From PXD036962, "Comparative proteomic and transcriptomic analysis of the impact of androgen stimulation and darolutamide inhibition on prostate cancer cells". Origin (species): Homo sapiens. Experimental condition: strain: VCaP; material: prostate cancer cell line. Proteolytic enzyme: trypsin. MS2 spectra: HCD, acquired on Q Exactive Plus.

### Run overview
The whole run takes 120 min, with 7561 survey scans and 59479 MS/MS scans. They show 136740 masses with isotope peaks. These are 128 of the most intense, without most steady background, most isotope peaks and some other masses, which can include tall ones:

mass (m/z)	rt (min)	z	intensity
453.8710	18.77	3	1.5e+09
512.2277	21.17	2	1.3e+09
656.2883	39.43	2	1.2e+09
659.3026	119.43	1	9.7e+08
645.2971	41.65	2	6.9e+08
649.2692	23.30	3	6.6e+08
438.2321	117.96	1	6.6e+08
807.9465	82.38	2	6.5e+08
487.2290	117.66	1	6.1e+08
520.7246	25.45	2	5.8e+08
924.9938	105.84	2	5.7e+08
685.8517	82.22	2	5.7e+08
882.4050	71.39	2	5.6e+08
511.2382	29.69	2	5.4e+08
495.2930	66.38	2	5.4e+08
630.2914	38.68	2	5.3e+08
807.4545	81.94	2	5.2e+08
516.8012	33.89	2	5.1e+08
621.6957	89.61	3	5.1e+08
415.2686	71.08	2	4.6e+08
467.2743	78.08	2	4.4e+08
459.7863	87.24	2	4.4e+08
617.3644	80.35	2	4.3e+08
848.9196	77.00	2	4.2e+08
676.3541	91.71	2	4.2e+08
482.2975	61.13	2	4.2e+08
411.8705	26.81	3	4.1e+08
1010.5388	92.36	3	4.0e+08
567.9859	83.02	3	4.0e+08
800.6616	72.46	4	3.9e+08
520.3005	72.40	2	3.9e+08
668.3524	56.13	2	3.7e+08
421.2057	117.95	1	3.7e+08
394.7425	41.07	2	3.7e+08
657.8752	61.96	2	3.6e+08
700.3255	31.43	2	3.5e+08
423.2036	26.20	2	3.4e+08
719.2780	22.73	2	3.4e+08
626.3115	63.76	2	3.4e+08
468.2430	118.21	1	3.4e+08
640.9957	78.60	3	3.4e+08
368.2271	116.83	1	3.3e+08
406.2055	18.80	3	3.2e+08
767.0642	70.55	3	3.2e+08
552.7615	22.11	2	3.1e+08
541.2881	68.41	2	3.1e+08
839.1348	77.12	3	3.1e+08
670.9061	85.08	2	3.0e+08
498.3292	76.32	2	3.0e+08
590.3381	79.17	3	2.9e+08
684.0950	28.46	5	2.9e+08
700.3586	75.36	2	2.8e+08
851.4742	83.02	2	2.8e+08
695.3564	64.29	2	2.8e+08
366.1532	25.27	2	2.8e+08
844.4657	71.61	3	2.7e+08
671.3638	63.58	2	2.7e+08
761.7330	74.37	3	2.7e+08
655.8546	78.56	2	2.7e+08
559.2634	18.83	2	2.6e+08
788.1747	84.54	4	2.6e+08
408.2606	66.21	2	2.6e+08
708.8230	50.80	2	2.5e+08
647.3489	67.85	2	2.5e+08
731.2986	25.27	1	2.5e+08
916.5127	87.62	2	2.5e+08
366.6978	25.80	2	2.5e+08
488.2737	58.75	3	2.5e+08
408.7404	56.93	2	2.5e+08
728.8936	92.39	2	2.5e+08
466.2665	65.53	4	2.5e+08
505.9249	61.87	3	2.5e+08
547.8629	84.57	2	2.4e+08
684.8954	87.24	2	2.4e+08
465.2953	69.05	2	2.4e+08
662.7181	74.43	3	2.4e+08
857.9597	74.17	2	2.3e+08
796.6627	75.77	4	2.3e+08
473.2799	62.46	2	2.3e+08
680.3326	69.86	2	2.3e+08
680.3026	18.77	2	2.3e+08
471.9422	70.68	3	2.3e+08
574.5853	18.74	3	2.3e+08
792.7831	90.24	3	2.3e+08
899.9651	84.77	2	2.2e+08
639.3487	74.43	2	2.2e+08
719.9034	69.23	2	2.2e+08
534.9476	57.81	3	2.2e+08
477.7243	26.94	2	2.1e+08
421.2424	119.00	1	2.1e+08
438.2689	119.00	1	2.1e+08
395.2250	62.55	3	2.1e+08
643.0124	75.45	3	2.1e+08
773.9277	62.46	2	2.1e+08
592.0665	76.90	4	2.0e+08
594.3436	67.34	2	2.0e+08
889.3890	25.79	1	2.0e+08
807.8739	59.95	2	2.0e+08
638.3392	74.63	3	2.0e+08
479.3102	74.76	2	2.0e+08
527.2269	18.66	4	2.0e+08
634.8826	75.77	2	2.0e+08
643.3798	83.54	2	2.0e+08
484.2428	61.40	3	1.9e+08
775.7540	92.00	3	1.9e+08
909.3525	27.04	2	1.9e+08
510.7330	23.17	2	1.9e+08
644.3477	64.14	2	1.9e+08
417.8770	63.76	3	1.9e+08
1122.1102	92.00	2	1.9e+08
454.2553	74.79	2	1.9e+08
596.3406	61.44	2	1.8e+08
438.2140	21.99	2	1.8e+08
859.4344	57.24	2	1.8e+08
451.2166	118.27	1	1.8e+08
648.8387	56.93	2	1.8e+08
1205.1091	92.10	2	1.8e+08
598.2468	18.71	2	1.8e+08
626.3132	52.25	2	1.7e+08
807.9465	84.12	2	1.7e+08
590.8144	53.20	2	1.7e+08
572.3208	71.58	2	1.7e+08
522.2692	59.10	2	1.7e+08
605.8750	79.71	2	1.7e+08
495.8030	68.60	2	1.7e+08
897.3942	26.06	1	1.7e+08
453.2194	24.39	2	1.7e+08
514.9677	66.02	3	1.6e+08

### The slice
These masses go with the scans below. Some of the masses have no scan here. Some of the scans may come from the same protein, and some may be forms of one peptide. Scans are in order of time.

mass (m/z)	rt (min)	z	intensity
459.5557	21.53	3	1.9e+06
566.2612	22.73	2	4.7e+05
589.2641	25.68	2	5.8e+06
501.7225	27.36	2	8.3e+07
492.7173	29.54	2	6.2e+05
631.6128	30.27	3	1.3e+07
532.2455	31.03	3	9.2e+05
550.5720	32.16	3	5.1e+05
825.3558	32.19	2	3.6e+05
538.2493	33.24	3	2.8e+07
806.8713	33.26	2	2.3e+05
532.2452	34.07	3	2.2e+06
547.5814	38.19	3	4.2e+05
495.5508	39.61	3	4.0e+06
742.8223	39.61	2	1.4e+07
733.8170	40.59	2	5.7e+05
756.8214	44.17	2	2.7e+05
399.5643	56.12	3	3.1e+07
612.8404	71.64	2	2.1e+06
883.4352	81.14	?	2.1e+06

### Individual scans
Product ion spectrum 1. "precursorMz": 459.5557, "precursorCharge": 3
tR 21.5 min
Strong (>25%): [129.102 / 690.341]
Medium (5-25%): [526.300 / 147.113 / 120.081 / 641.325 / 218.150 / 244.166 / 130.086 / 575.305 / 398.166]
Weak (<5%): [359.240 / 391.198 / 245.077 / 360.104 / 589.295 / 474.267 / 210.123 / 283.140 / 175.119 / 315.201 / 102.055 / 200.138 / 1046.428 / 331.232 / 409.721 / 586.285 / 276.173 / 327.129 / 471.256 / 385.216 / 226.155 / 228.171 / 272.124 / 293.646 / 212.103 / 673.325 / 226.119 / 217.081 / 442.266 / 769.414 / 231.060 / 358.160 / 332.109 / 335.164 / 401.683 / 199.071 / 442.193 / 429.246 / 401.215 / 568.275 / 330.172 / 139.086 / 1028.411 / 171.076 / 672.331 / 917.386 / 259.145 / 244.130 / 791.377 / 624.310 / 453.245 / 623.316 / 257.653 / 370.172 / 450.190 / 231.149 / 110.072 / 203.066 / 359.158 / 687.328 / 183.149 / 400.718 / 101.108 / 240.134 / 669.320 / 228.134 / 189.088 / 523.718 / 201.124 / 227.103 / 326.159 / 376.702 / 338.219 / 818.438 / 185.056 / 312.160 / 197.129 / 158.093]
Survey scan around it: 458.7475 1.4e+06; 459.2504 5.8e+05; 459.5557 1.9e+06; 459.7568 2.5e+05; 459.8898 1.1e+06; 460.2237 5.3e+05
Proposed sequence: (+27.99)-AKKDDTDDEIAK
Certainty: fairly confident
Other candidates: none
Annotation: 101.108 = imm(K), 102.055 = imm(E), 129.102 = y1-H2O, 130.086 = y1-NH3, 147.113 = y1, 200.138 = a2, 201.124 = y2-NH3, 210.123 = b2-H2O, 218.150 = y2, 228.134 = b2, 293.646 = b5++, 331.232 = y3, 332.109 = DDT internal, 335.164 = b6-H2O++, 338.219 = b3-H2O, 358.160 = DEI internal, 359.158 = KDD internal, 360.104 = DDE internal, 401.683 = b7++, 442.266 = y4-H2O, 450.190 = b8-H2O++, 453.245 = b4-H2O, 471.256 = b4, 523.718 = b9++, 568.275 = b5-H2O, 575.305 = y5, 586.285 = b5, 669.320 = b6-H2O, 687.328 = b6, 791.377 = y7, 917.386 = b8, 1028.411 = b9-H2O, 1046.428 = b9

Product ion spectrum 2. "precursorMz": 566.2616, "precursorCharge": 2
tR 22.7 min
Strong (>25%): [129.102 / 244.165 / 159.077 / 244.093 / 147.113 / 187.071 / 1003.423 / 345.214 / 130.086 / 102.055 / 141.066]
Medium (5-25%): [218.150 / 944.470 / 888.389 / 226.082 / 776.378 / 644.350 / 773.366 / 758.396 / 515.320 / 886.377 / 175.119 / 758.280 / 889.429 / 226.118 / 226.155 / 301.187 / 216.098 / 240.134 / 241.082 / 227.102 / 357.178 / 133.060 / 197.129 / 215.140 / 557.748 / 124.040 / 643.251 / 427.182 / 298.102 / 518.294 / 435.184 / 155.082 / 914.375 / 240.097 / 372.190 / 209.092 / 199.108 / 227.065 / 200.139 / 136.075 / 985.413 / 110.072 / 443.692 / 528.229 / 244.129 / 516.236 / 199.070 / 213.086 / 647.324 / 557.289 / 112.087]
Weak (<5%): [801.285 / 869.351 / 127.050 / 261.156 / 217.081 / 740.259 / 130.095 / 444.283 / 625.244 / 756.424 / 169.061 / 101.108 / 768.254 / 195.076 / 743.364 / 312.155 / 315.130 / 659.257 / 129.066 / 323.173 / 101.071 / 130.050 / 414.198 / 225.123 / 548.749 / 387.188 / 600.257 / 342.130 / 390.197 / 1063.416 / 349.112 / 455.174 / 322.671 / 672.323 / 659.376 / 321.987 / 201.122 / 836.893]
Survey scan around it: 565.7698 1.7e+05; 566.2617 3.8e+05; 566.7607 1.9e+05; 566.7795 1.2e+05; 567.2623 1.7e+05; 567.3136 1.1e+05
Compared with scan 1, the neutral mass is about 245.14 Da lighter. Recurring here: that scan's y1 and y2. Moved by the same mass: scan 1's b9 to 801.285 (b7 here).
Proposed sequence: KDDTDD(-18.01)EIAK
Certainty: tentative
Other candidates: KDDTDDE(-18.01)IAK, doubtful; KDDTD(-18.01)DEIAK, doubtful
Annotation, assuming the first: 101.108 = a1, 102.055 = imm(E), 129.102 = y1-H2O, 130.086 = y1-NH3, 147.113 = y1, 200.139 = y2-H2O, 201.122 = y2-NH3, 218.150 = y2, 226.118 = b2-H2O, 227.102 = b2-NH3, 244.129 = b2, 342.130 = b3-NH3, 387.188 = y7++, 455.174 = DD(-18.01)EI internal, 557.289 = y5, 557.748 = p-NH3++, 672.323 = y6, 773.366 = y7, 801.285 = b7, 886.377 = a8, 888.389 = y8, 914.375 = b8, 985.413 = b9, 1003.423 = y9

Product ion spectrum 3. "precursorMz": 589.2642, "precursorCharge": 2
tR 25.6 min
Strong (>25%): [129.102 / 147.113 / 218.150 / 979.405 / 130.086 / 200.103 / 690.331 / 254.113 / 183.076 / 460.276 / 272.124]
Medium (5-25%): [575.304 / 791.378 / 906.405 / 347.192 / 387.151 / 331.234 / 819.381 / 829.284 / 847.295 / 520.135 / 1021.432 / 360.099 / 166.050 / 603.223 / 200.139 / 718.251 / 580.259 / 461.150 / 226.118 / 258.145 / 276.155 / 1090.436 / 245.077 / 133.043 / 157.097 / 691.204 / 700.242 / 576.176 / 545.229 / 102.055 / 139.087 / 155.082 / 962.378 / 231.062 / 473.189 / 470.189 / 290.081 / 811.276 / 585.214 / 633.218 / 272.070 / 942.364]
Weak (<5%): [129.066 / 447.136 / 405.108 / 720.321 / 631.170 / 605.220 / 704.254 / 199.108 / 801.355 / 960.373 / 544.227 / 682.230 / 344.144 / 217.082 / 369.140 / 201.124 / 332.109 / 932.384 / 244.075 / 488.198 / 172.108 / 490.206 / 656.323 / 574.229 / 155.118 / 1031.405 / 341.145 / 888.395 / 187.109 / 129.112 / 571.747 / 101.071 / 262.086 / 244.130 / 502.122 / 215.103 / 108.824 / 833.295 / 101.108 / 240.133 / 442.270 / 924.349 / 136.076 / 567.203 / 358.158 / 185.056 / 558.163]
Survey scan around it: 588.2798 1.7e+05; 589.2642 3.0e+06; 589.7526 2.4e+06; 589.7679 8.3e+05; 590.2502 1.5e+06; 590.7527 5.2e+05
Compared with scan 1, the neutral mass is about 199.13 Da lighter. Recurring here: scan 1's y1, y2, y3, y5 and y7. Moved by the same mass: scan 1's b4 to 272.124 (b2 here), b5 to 387.151 (b3 here), b6 to 488.198 (b4 here), b8 to 718.251 (b6 here), b9 to 847.295 (b7 here).
Proposed sequence: (+27.99)-KDDTDDEIAK
Certainty: fairly confident
Other candidates: none
Annotation: 101.108 = imm(K), 102.055 = imm(E), 129.102 = a1, 130.086 = y1-NH3, 147.113 = y1, 157.097 = b1, 200.139 = y2-H2O, 201.124 = y2-NH3, 217.082 = DT internal, 218.150 = y2, 231.062 = DD internal, 244.130 = a2, 245.077 = DE internal, 254.113 = b2-H2O, 272.124 = b2, 331.234 = y3, 332.109 = DDT internal, 358.158 = DEI internal, 369.140 = b3-H2O, 387.151 = b3, 442.270 = y4-H2O, 447.136 = DDTD internal, 460.276 = y4, 461.150 = TDDE internal, 470.189 = b4-H2O, 473.189 = DDEI internal, 488.198 = b4, 575.304 = y5, 580.259 = p-H2O++, 585.214 = b5-H2O, 603.223 = b5, 690.331 = y6, 700.242 = b6-H2O, 718.251 = b6, 791.378 = y7, 829.284 = b7-H2O, 847.295 = b7, 888.395 = y8-H2O, 906.405 = y8, 932.384 = a8, 942.364 = b8-H2O, 960.373 = b8, 1021.432 = y9

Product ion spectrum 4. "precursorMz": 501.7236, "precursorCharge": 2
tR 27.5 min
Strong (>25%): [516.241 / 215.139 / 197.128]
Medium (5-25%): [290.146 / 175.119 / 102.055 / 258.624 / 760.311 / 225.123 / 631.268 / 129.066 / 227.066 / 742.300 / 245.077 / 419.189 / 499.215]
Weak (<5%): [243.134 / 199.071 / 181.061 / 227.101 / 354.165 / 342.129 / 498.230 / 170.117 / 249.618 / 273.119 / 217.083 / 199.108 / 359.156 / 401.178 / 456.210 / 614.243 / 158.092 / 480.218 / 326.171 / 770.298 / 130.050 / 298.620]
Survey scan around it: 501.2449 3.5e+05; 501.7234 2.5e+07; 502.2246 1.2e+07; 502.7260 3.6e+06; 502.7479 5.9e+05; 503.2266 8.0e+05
Proposed sequence: EIEDPEDR
Certainty: confident
Other candidates: none
Annotation: 102.055 = a1, 158.092 = y1-NH3, 175.119 = y1, 199.108 = PE-CO internal, 215.139 = a2, 217.083 = ED-CO internal, 225.123 = b2-H2O, 227.066 = ED-H2O internal, 227.101 = PE internal, 243.134 = b2, 245.077 = ED internal, 249.618 = y4-H2O++, 258.624 = y4++, 273.119 = y2-NH3, 290.146 = y2, 342.129 = EDP internal, 354.165 = b3-H2O, 401.178 = y3-H2O, 419.189 = y3, 498.230 = y4-H2O, 499.215 = y4-NH3, 516.241 = y4, 614.243 = y5-NH3, 631.268 = y5, 742.300 = y6-H2O, 760.311 = y6

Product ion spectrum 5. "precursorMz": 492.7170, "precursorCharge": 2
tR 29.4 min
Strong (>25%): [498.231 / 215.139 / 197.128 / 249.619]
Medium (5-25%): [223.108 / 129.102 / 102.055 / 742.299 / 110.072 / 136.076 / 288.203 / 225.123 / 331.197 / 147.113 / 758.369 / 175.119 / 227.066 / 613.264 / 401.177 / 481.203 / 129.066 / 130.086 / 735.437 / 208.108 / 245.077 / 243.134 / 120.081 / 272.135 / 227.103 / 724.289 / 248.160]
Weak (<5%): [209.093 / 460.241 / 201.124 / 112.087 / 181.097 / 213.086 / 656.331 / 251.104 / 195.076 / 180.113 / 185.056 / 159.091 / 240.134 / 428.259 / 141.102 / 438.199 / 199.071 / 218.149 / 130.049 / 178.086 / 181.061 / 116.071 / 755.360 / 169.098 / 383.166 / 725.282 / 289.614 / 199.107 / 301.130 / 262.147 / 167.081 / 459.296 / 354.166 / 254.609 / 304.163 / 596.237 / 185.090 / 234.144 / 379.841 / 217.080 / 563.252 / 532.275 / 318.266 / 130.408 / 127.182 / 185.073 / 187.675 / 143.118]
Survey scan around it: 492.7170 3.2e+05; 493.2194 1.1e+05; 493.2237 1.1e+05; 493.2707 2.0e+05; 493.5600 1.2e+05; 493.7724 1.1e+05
Relative to scan 4, the neutral mass is about 18.01 Da lighter. Shared peaks include scan 4's b2 and y1. Moved by the same mass, divided by the ion's charge: scan 4's y2 to 272.135, y3 to 401.177, y4 to 498.231, y4++ to 249.619, y6 to 742.299.
Proposed sequence: EIEDPED(-18.01)R
Certainty: fairly confident
Other candidates: none
Annotation: 102.055 = a1, 112.087 = imm(R-NH3), 175.119 = y1, 185.090 = DP-CO internal, 199.071 = ED(-18.01)-CO internal, 199.107 = PE-CO internal, 209.093 = PE-H2O internal, 213.086 = DP internal, 215.139 = a2, 217.080 = ED-CO internal, 225.123 = b2-H2O, 227.066 = ED(-18.01) internal, 227.103 = PE internal, 243.134 = b2, 245.077 = ED internal, 249.619 = y4++, 272.135 = y2, 354.166 = b3-H2O, 383.166 = y3-H2O, 401.177 = y3, 481.203 = y4-NH3, 498.231 = y4, 596.237 = y5-NH3, 724.289 = y6-H2O, 742.299 = y6

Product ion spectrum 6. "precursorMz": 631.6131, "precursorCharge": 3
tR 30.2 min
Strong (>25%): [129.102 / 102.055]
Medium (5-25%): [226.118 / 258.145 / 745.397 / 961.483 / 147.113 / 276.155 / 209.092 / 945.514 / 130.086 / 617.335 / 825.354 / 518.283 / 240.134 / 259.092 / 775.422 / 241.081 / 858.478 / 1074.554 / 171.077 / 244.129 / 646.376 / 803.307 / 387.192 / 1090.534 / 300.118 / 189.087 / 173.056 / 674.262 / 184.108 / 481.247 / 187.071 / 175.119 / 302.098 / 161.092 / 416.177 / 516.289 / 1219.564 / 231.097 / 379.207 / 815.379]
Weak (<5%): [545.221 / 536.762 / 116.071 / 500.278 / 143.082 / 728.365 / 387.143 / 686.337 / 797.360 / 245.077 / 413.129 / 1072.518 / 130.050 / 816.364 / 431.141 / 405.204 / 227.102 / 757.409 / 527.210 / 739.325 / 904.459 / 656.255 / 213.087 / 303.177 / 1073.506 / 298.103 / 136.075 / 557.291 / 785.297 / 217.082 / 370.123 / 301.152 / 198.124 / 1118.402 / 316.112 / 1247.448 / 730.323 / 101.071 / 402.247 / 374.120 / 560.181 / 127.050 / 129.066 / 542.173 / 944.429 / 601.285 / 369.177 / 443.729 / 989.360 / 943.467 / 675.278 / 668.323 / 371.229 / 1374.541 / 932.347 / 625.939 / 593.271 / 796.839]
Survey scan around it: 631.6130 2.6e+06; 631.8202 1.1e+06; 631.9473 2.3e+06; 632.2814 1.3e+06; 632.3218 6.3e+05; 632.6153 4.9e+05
Proposed sequence: DKGDEEEEGEEKLEEK
Certainty: confident
Other candidates: none
Annotation: 102.055 = imm(E), 129.102 = y1-H2O, 130.086 = y1-NH3, 147.113 = y1, 173.056 = GD internal, 187.071 = EG internal, 217.082 = DE-CO internal, 226.118 = b2-H2O, 227.102 = b2-NH3, 231.097 = EE-CO internal, 241.081 = EE-H2O internal, 244.129 = b2, 245.077 = DE internal, 258.145 = y2-H2O, 259.092 = EE internal, 276.155 = y2, 298.103 = EEG-H2O internal, 301.152 = b3, 302.098 = GDE internal, 316.112 = EEG internal, 371.229 = EKL internal, 374.120 = DEE internal, 379.207 = y6-H2O++, 387.192 = y3-H2O, 405.204 = y3, 416.177 = b4, 431.141 = GDEE internal, 443.729 = y7-H2O++, 481.247 = y8++, 500.278 = y4-H2O, 518.283 = y4, 527.210 = b5-H2O, 536.762 = y9-H2O++, 545.221 = b5, 593.271 = y15+++, 601.285 = y10-H2O++, 625.939 = p-NH3+++, 646.376 = y5, 656.255 = b6-H2O, 674.262 = b6, 730.323 = y12-H2O++, 739.325 = y12++, 757.409 = y6-H2O, 775.422 = y6, 785.297 = b7-H2O, 796.839 = y13++, 803.307 = b7, 816.364 = y14-H2O++, 825.354 = y14++, 904.459 = y7, 932.347 = b8, 943.467 = y8-H2O, 961.483 = y8, 989.360 = b9, 1072.518 = y9-H2O, 1073.506 = y9-NH3, 1090.534 = y9, 1118.402 = b10, 1219.564 = y10, 1247.448 = b11

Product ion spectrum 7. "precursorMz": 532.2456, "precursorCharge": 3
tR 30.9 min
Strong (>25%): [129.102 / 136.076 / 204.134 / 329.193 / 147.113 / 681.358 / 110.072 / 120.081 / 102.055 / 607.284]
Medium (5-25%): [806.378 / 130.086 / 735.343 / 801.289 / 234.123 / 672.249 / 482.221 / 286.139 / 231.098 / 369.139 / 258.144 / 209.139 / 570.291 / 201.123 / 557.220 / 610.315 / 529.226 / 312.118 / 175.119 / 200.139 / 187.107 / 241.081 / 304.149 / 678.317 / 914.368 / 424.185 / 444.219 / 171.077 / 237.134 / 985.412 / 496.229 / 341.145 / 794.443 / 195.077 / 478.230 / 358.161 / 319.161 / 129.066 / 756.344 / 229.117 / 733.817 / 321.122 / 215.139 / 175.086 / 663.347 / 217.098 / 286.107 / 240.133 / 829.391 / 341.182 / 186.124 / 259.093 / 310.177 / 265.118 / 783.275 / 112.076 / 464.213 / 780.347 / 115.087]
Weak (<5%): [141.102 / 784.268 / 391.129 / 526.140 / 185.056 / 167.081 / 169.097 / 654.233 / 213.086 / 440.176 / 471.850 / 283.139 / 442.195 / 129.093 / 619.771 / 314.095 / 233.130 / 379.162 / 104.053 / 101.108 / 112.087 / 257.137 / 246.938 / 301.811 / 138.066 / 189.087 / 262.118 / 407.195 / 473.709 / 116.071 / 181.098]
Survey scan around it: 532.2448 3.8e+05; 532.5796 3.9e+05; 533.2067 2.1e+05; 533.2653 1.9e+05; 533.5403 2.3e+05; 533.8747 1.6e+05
Proposed sequence: KD(-18.01)DTDDEIAKYDGK
Certainty: tentative
Other candidates: KDD(-18.01)TDDEIAKYDGK, tentative
Annotation, assuming the first: 101.108 = a1, 102.055 = imm(E), 129.102 = y1-H2O, 130.086 = y1-NH3, 136.076 = imm(Y), 147.113 = y1, 171.077 = b3++, 186.124 = y2-H2O, 187.107 = y2-NH3, 204.134 = y2, 213.086 = b4-NH3++, 319.161 = y3, 341.145 = b3, 341.182 = y6++, 358.161 = DEI internal, 407.195 = KYD internal, 424.185 = b4-H2O, 442.195 = b4, 464.213 = y4-H2O, 478.230 = AKYD internal, 482.221 = y4, 529.226 = a5, 557.220 = b5, 610.315 = y5, 654.233 = b6-H2O, 663.347 = y6-H2O, 672.249 = b6, 681.358 = y6, 733.817 = y13++, 783.275 = b7-H2O, 784.268 = b7-NH3, 794.443 = y7, 801.289 = b7, 914.368 = b8, 985.412 = b9

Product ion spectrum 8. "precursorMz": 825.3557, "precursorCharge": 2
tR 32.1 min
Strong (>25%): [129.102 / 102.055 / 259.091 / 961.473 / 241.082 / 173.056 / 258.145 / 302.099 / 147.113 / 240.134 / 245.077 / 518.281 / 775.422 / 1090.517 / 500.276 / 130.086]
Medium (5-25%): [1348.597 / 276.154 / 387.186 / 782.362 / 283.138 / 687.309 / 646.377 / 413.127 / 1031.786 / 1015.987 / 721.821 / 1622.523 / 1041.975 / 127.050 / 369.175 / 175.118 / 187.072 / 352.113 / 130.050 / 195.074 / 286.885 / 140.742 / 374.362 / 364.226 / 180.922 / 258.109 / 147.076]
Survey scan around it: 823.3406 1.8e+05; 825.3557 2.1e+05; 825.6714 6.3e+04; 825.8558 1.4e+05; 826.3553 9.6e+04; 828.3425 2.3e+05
Relative to scan 6, the neutral mass is about 243.12 Da lighter. Recurring here: that scan's y1, y2, y4, y5, y6, y8 and y9. Shifted by that mass: scan 6's b4 to 173.056 (b2 here), b5 to 302.099 (b3 here).
Proposed sequence: GDEEEEGEEKLEEK
Certainty: confident
Other candidates: none
Annotation: 102.055 = imm(E), 129.102 = y1-H2O, 130.086 = y1-NH3, 147.113 = y1, 173.056 = b2, 187.072 = EG internal, 241.082 = EE-H2O internal, 245.077 = DE internal, 258.145 = y2-H2O, 259.091 = EE internal, 276.154 = y2, 302.099 = b3, 387.186 = y3-H2O, 413.127 = b4-H2O, 500.276 = y4-H2O, 518.281 = y4, 646.377 = y5, 775.422 = y6, 961.473 = y8, 1090.517 = y9, 1348.597 = y11

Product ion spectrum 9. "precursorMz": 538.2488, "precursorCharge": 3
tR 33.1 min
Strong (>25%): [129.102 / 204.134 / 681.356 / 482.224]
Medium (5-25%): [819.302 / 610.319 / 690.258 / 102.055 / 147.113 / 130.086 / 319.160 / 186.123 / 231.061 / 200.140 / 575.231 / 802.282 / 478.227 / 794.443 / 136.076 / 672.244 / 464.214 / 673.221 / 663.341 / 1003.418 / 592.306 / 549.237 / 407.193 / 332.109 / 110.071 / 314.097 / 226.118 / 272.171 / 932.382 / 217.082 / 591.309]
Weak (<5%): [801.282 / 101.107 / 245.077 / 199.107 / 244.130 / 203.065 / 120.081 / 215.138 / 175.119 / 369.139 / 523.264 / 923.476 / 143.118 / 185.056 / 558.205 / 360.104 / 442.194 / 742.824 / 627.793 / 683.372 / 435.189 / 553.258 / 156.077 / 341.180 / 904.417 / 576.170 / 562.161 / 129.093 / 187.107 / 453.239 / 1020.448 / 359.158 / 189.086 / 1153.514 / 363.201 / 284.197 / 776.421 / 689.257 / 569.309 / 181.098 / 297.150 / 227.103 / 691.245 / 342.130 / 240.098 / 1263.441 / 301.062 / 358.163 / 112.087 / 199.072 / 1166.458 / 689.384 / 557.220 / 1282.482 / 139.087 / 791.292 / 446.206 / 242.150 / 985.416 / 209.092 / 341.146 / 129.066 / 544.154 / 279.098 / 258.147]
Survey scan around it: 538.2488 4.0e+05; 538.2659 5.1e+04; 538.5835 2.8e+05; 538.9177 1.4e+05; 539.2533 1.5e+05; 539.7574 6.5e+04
Proposed sequence: KDDTDDEIAKYDGK
Certainty: confident
Other candidates: none
Annotation: 101.107 = a1, 102.055 = imm(E), 129.102 = y1-H2O, 130.086 = y1-NH3, 136.076 = imm(Y), 147.113 = y1, 186.123 = y2-H2O, 187.107 = y2-NH3, 189.086 = DT-CO internal, 199.072 = DT-H2O internal, 200.140 = AK internal, 203.065 = DD-CO internal, 204.134 = y2, 217.082 = DT internal, 226.118 = b2-H2O, 227.103 = b2-NH3, 231.061 = DD internal, 244.130 = b2, 245.077 = DE internal, 279.098 = YD internal, 297.150 = y5-NH3++, 314.097 = DDT-H2O internal, 319.160 = y3, 332.109 = DDT internal, 341.146 = b3-H2O, 341.180 = y6++, 342.130 = b3-NH3, 358.163 = DEI internal, 359.158 = b3, 360.104 = DDE internal, 363.201 = AKY internal, 407.193 = KYD internal, 442.194 = b4-H2O, 453.239 = y8-H2O++, 464.214 = y4-H2O, 478.227 = AKYD internal, 482.224 = y4, 557.220 = b5-H2O, 558.205 = b5-NH3, 575.231 = b5, 592.306 = y5-H2O, 610.319 = y5, 627.793 = y11++, 663.341 = y6-H2O, 672.244 = b6-H2O, 673.221 = b6-NH3, 681.356 = y6, 690.258 = b6, 742.824 = y13++, 776.421 = y7-H2O, 794.443 = y7, 801.282 = b7-H2O, 802.282 = b7-NH3, 819.302 = b7, 923.476 = y8, 932.382 = b8, 985.416 = b9-H2O, 1003.418 = b9

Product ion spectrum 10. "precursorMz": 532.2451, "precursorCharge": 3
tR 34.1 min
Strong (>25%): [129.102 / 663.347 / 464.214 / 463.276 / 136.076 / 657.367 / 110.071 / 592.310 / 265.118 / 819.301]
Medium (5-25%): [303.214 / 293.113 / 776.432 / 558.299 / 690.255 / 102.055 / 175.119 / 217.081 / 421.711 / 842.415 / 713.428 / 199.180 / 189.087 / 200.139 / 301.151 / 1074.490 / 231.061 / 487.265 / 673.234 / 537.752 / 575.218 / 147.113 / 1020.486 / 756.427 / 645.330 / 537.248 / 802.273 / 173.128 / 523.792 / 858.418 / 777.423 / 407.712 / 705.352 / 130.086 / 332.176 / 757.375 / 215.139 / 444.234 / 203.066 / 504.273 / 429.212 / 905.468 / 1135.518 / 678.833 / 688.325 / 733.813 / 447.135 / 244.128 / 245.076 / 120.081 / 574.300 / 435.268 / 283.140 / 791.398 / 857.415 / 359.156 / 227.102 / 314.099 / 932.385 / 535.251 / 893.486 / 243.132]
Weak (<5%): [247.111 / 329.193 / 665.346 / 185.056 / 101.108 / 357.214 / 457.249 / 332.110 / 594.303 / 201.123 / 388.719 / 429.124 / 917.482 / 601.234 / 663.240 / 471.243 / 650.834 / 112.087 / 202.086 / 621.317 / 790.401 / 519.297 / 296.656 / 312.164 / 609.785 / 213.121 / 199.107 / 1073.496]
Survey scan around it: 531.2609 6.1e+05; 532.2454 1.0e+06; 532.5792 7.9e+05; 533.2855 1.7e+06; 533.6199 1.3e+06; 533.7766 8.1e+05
Against scan 9, the neutral mass is about 18.01 Da lighter. Recurring here: scan 9's b2, b3, b6, b7, b8 and y1. Moved by the same mass, divided by the ion's charge: scan 9's y3 to 301.151, y4 to 464.214, y5 to 592.310, y6 to 663.347, y6++ to 332.176.
Proposed sequence: KDDTDDEIAKYD(-18.01)GK
Certainty: fairly confident
Other candidates: none
Annotation: 101.108 = a1, 102.055 = imm(E), 129.102 = y1-H2O, 130.086 = y1-NH3, 136.076 = imm(Y), 147.113 = y1, 227.102 = b2-NH3, 244.128 = b2, 283.140 = y3-H2O, 296.656 = y5++, 301.151 = y3, 314.099 = DDT-H2O internal, 332.110 = DDT internal, 332.176 = y6++, 359.156 = b3, 388.719 = y7++, 444.234 = y8-H2O++, 447.135 = DDTD internal, 464.214 = y4, 574.300 = y5-H2O, 592.310 = y5, 609.785 = y11-H2O++, 645.330 = y6-H2O, 663.347 = y6, 673.234 = b6-NH3, 690.255 = b6, 733.813 = y13++, 776.432 = y7, 802.273 = b7-NH3, 819.301 = b7, 905.468 = y8, 932.385 = b8, 1020.486 = y9, 1135.518 = y10

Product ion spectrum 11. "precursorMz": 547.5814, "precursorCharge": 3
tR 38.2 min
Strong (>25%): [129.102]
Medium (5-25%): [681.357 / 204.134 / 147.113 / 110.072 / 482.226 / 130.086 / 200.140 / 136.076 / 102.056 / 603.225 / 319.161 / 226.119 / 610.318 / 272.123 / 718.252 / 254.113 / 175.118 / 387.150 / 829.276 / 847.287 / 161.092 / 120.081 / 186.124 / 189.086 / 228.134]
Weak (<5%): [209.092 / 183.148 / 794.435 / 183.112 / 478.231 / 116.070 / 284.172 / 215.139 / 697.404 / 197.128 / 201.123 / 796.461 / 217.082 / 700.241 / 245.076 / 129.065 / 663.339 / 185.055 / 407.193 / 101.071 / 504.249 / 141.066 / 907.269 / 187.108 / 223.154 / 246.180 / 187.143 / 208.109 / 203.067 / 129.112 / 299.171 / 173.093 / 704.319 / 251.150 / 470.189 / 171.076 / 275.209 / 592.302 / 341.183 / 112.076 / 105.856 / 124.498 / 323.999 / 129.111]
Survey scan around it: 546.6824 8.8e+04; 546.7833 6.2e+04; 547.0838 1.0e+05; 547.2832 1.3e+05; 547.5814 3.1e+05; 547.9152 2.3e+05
Compared with scan 9, the neutral mass is about 28.00 Da heavier. Recurring here: that scan's y1, y2, y3, y4, y5, y6, y6++ and y7. Moved by the same mass: that scan's b2 to 272.123, b3 to 387.150, b5 to 603.225, b6 to 718.252, b7 to 847.287.
Proposed sequence: (+27.99)-KDDTDDEIAKYDGK
Certainty: fairly confident
Other candidates: none
Annotation: 102.056 = imm(E), 129.102 = a1, 130.086 = y1-NH3, 136.076 = imm(Y), 147.113 = y1, 186.124 = y2-H2O, 187.108 = y2-NH3, 189.086 = DT-CO internal, 200.140 = AK internal, 204.134 = y2, 217.082 = DT internal, 245.076 = DE internal, 254.113 = b2-H2O, 272.123 = b2, 319.161 = y3, 341.183 = y6++, 387.150 = b3, 407.193 = KYD internal, 470.189 = b4-H2O, 478.231 = AKYD internal, 482.226 = y4, 592.302 = y5-H2O, 603.225 = b5, 610.318 = y5, 663.339 = y6-H2O, 681.357 = y6, 700.241 = b6-H2O, 718.252 = b6, 794.435 = y7, 829.276 = b7-H2O, 847.287 = b7

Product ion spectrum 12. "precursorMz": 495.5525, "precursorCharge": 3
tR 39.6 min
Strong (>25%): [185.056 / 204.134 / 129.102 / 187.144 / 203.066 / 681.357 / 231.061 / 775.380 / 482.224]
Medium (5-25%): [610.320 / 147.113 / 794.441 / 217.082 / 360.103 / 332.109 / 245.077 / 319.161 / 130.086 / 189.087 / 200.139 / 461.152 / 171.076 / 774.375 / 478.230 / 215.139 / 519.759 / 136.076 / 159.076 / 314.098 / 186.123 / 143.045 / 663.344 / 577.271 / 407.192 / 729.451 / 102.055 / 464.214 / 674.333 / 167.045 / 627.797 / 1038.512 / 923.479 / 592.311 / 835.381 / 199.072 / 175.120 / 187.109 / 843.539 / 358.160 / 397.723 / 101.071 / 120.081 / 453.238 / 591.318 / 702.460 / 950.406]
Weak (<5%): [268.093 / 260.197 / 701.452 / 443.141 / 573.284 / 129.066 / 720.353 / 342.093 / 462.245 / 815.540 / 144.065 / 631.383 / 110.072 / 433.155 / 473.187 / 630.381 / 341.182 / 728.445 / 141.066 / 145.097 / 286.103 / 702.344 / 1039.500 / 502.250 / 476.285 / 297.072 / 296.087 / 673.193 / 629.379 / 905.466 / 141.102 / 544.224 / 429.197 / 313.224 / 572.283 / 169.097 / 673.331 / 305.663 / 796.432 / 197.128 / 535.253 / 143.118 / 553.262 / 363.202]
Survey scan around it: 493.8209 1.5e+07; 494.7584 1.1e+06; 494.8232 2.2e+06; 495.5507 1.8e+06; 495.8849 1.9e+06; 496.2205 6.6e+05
Relative to scan 9, the neutral mass is about 128.09 Da lighter. Recurring here: that scan's y3, y4, y5, y6, y6++, y7, y8 and y11++.
Proposed sequence: DDTDDEIAKYDGK
Certainty: confident
Other candidates: none
Annotation: 102.055 = imm(E), 129.102 = y1-H2O, 130.086 = y1-NH3, 136.076 = imm(Y), 147.113 = y1, 186.123 = y2-H2O, 187.109 = y2-NH3, 189.087 = DT-CO internal, 199.072 = DT-H2O internal, 200.139 = AK internal, 203.066 = a2, 204.134 = y2, 217.082 = DT internal, 231.061 = b2, 245.077 = DE internal, 305.663 = y5++, 313.224 = IAK internal, 314.098 = b3-H2O, 319.161 = y3, 332.109 = b3, 341.182 = y6++, 342.093 = DDE-H2O internal, 358.160 = DEI internal, 360.103 = DDE internal, 363.202 = AKY internal, 397.723 = y7++, 407.192 = KYD internal, 429.197 = DEIA internal, 453.238 = y8-H2O++, 461.152 = TDDE internal, 462.245 = y8++, 464.214 = y4-H2O, 473.187 = DDEI internal, 476.285 = IAKY internal, 478.230 = AKYD internal, 482.224 = y4, 519.759 = y9++, 577.271 = y10++, 592.311 = y5-H2O, 610.320 = y5, 627.797 = y11++, 663.344 = y6-H2O, 673.193 = b6-H2O, 681.357 = y6, 794.441 = y7, 905.466 = y8-H2O, 923.479 = y8, 1038.512 = y9

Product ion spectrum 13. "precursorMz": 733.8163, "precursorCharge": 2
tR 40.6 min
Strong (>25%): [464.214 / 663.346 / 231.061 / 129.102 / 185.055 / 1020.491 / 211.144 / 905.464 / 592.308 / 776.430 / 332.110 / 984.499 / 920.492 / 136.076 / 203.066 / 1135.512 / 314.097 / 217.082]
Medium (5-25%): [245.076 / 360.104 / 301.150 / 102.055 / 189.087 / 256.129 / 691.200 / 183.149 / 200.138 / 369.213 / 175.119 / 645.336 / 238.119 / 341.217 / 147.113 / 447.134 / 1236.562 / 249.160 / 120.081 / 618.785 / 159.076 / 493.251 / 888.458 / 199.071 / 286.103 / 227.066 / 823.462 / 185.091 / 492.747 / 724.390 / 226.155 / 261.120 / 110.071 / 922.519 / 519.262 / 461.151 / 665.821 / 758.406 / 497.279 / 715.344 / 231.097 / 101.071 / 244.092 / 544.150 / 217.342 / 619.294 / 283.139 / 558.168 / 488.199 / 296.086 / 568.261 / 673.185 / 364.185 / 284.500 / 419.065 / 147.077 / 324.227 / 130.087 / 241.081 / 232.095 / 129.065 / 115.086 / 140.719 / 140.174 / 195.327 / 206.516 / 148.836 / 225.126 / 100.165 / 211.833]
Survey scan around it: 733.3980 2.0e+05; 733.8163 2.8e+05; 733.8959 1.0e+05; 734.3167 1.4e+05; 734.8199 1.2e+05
Against scan 12, the neutral mass is about 18.02 Da lighter. Recurring here: scan 12's b2, b3 and y1. Moved by the same mass: that scan's y3 to 301.150, y4 to 464.214, y5 to 592.308, y6 to 663.346, y7 to 776.430.
Proposed sequence: DDTDDEIAKYD(-18.01)GK
Certainty: fairly confident
Other candidates: none
Annotation: 102.055 = imm(E), 129.102 = y1-H2O, 130.087 = y1-NH3, 136.076 = imm(Y), 147.113 = y1, 189.087 = DT-CO internal, 199.071 = DT-H2O internal, 200.138 = AK internal, 203.066 = a2, 217.082 = DT internal, 227.066 = DE-H2O internal, 231.061 = b2, 245.076 = DE internal, 283.139 = y3-H2O, 301.150 = y3, 314.097 = b3-H2O, 332.110 = b3, 360.104 = DDE internal, 447.134 = b4, 461.151 = TDDE internal, 464.214 = y4, 544.150 = b5-H2O, 568.261 = y10++, 592.308 = y5, 618.785 = y11++, 645.336 = y6-H2O, 663.346 = y6, 673.185 = b6-H2O, 691.200 = b6, 758.406 = y7-H2O, 776.430 = y7, 888.458 = y8-NH3, 905.464 = y8, 1020.491 = y9, 1135.512 = y10, 1236.562 = y11

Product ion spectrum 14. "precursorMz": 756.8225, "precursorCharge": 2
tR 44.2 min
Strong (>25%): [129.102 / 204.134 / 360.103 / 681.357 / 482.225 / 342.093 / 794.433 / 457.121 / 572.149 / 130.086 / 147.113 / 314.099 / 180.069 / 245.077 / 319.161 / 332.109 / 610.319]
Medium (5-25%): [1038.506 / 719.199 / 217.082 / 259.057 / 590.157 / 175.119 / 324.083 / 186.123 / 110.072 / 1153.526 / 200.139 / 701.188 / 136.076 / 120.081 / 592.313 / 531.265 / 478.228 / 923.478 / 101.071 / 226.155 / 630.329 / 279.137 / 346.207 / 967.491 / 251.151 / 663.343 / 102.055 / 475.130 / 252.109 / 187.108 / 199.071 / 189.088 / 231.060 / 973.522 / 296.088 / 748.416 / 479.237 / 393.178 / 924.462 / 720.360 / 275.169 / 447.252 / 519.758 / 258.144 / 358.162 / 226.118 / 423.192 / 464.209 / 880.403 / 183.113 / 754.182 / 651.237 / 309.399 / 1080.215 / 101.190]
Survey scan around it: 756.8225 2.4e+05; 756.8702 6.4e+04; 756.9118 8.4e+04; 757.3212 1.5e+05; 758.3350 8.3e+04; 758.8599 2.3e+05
Compared with scan 12, this peptide measures about 27.99 Da heavier. The peaks in common include that scan's y3, y4, y5, y6, y7, y8, y9 and y9++. Shifted by that mass: scan 12's b2 to 259.057, b3 to 360.103.
Proposed sequence: (+27.99)-DDTDDEIAKYDGK
Certainty: fairly confident
Other candidates: none
Annotation: 102.055 = imm(E), 129.102 = y1-H2O, 130.086 = y1-NH3, 136.076 = imm(Y), 147.113 = y1, 186.123 = y2-H2O, 187.108 = y2-NH3, 189.088 = DT-CO internal, 199.071 = DT-H2O internal, 200.139 = AK internal, 204.134 = y2, 217.082 = DT internal, 231.060 = a2, 245.077 = DE internal, 259.057 = b2, 319.161 = y3, 332.109 = a3, 342.093 = b3-H2O, 358.162 = DEI internal, 360.103 = b3, 457.121 = b4-H2O, 464.209 = y4-H2O, 475.130 = b4, 478.228 = AKYD internal, 482.225 = y4, 519.758 = y9++, 572.149 = b5-H2O, 590.157 = b5, 592.313 = y5-H2O, 610.319 = y5, 663.343 = y6-H2O, 681.357 = y6, 701.188 = b6-H2O, 719.199 = b6, 794.433 = y7, 923.478 = y8, 1038.506 = y9, 1153.526 = y10

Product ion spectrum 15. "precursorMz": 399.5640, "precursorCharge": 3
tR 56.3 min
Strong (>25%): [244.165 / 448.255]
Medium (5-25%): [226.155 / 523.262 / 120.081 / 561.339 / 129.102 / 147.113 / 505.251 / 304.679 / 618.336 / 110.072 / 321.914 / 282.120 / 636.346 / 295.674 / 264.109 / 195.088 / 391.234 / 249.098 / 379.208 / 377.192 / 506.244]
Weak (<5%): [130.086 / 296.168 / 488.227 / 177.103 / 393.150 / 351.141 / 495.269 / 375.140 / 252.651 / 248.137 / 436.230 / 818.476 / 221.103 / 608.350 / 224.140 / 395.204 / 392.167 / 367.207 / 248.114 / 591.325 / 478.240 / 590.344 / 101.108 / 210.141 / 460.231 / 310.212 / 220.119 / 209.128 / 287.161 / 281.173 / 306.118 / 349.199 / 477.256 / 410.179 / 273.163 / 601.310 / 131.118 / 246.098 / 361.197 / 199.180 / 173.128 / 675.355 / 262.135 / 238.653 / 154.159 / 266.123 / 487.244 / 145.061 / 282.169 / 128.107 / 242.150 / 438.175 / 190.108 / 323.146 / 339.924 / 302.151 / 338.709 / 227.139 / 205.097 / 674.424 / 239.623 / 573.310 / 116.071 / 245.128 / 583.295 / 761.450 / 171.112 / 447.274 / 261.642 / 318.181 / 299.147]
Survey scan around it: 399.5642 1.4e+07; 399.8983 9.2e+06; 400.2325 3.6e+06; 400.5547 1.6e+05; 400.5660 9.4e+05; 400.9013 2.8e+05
Proposed sequence: LQHGSILGFPK
Certainty: confident
Other candidates: none
Annotation: 101.108 = imm(K), 110.072 = imm(H), 120.081 = imm(F), 129.102 = y1-H2O, 130.086 = y1-NH3, 145.061 = GS internal, 147.113 = y1, 171.112 = LG internal, 177.103 = GF-CO internal, 190.108 = b3++, 195.088 = HG internal, 205.097 = GF internal, 224.140 = b2-H2O, 226.155 = y2-H2O, 227.139 = y2-NH3, 242.150 = b2, 244.165 = y2, 245.128 = FP internal, 262.135 = b5++, 264.109 = HGS-H2O internal, 266.123 = QH internal, 281.173 = y5++, 282.120 = HGS internal, 302.151 = GFP internal, 318.181 = LGF internal, 323.146 = QHG internal, 361.197 = b3-H2O, 379.208 = b3, 391.234 = y3, 395.204 = HGSI internal, 410.179 = QHGS internal, 436.230 = b4, 448.255 = y4, 495.269 = a5, 505.251 = b5-H2O, 523.262 = b5, 561.339 = y5, 608.350 = a6, 618.336 = b6-H2O, 636.346 = b6, 674.424 = y6, 761.450 = y7, 818.476 = y8

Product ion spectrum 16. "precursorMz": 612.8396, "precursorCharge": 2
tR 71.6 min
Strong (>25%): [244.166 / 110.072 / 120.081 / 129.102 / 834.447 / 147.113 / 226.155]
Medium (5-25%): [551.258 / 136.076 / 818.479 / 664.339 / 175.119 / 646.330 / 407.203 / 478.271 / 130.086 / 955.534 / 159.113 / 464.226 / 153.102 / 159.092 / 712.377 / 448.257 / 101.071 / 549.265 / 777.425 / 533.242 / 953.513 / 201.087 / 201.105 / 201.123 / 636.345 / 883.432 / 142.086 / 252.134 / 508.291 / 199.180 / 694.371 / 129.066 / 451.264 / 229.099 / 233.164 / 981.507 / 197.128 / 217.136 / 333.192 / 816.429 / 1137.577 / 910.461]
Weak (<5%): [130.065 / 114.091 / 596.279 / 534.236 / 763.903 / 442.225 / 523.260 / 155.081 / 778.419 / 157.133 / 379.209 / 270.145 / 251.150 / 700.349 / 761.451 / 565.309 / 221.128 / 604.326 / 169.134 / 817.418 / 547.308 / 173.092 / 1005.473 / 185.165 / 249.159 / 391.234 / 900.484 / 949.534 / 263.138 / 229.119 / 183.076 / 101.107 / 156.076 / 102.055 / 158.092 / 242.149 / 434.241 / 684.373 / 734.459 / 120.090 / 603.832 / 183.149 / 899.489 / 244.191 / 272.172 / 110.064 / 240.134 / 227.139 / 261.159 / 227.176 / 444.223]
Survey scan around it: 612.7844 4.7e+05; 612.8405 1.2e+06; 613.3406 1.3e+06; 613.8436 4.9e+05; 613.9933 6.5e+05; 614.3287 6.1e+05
Relative to scan 15, this peptide measures about 27.99 Da heavier. The peaks in common include that scan's y1, y2, y3, y4, y7 and y8. Moved by the same mass: that scan's b2 to 270.145, b3 to 407.203, b4 to 464.226, b5 to 551.258, b6 to 664.339.
Proposed sequence: (+27.99)-LQHGSILGFPK
Certainty: fairly confident
Other candidates: none
Annotation: 101.071 = imm(Q), 101.107 = imm(K), 110.072 = imm(H), 114.091 = a1, 120.081 = imm(F), 129.102 = y1-H2O, 130.086 = y1-NH3, 142.086 = b1, 147.113 = y1, 199.180 = IL-CO internal, 201.123 = SI internal, 226.155 = y2-H2O, 227.139 = y2-NH3, 227.176 = IL internal, 242.149 = a2, 244.166 = y2, 252.134 = b2-H2O, 270.145 = b2, 379.209 = a3, 391.234 = y3, 407.203 = b3, 448.257 = y4, 464.226 = b4, 478.271 = y9++, 523.260 = a5, 533.242 = b5-H2O, 534.236 = b5-NH3, 551.258 = b5, 603.832 = p-H2O++, 604.326 = p-NH3++, 636.345 = a6, 646.330 = b6-H2O, 664.339 = b6, 761.451 = y7, 777.425 = b7, 816.429 = b8-H2O, 817.418 = b8-NH3, 818.479 = y8, 834.447 = b8, 955.534 = y9, 981.507 = b9

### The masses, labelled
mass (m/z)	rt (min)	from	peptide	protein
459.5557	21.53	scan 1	(+27.99)-AKKDDTDDEIAK	CANX
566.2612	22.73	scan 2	KDDTDD(-18.01)EIAK (site uncertain)	CANX
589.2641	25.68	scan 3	(+27.99)-KDDTDDEIAK	CANX
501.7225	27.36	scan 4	EIEDPEDR	CANX
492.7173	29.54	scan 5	EIEDPED(-18.01)R	CANX
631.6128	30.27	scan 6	DKGDEEEEGEEKLEEK	CANX
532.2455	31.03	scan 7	KD(-18.01)DTDDEIAKYDGK (only a guess)	CANX, if the peptide is right
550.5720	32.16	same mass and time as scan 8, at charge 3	GDEEEEGEEKLEEK	CANX
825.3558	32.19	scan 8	GDEEEEGEEKLEEK	CANX
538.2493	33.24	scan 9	KDDTDDEIAKYDGK	CANX
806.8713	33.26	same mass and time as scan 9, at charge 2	KDDTDDEIAKYDGK	CANX
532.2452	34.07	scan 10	KDDTDDEIAKYD(-18.01)GK	CANX
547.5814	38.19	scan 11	(+27.99)-KDDTDDEIAKYDGK	CANX
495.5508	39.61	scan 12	DDTDDEIAKYDGK	CANX
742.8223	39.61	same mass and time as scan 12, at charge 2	DDTDDEIAKYDGK	CANX
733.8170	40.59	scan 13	DDTDDEIAKYD(-18.01)GK	CANX
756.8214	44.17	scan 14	(+27.99)-DDTDDEIAKYDGK	CANX
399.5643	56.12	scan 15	LQHGSILGFPK	GLUD1 (or a close relative)
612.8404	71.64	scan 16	(+27.99)-LQHGSILGFPK	GLUD1 (or a close relative)
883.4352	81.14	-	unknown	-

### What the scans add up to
- Scans 1, 2, 3, 4, 5, 6, 8, 9, 10, 11, 12, 13 and 14: 7 peptides of Calnexin (CANX, P27824). These scans cover residues 88-103, 275-282 and 536-551 of its 592 residues. Scan 7 may belong here too.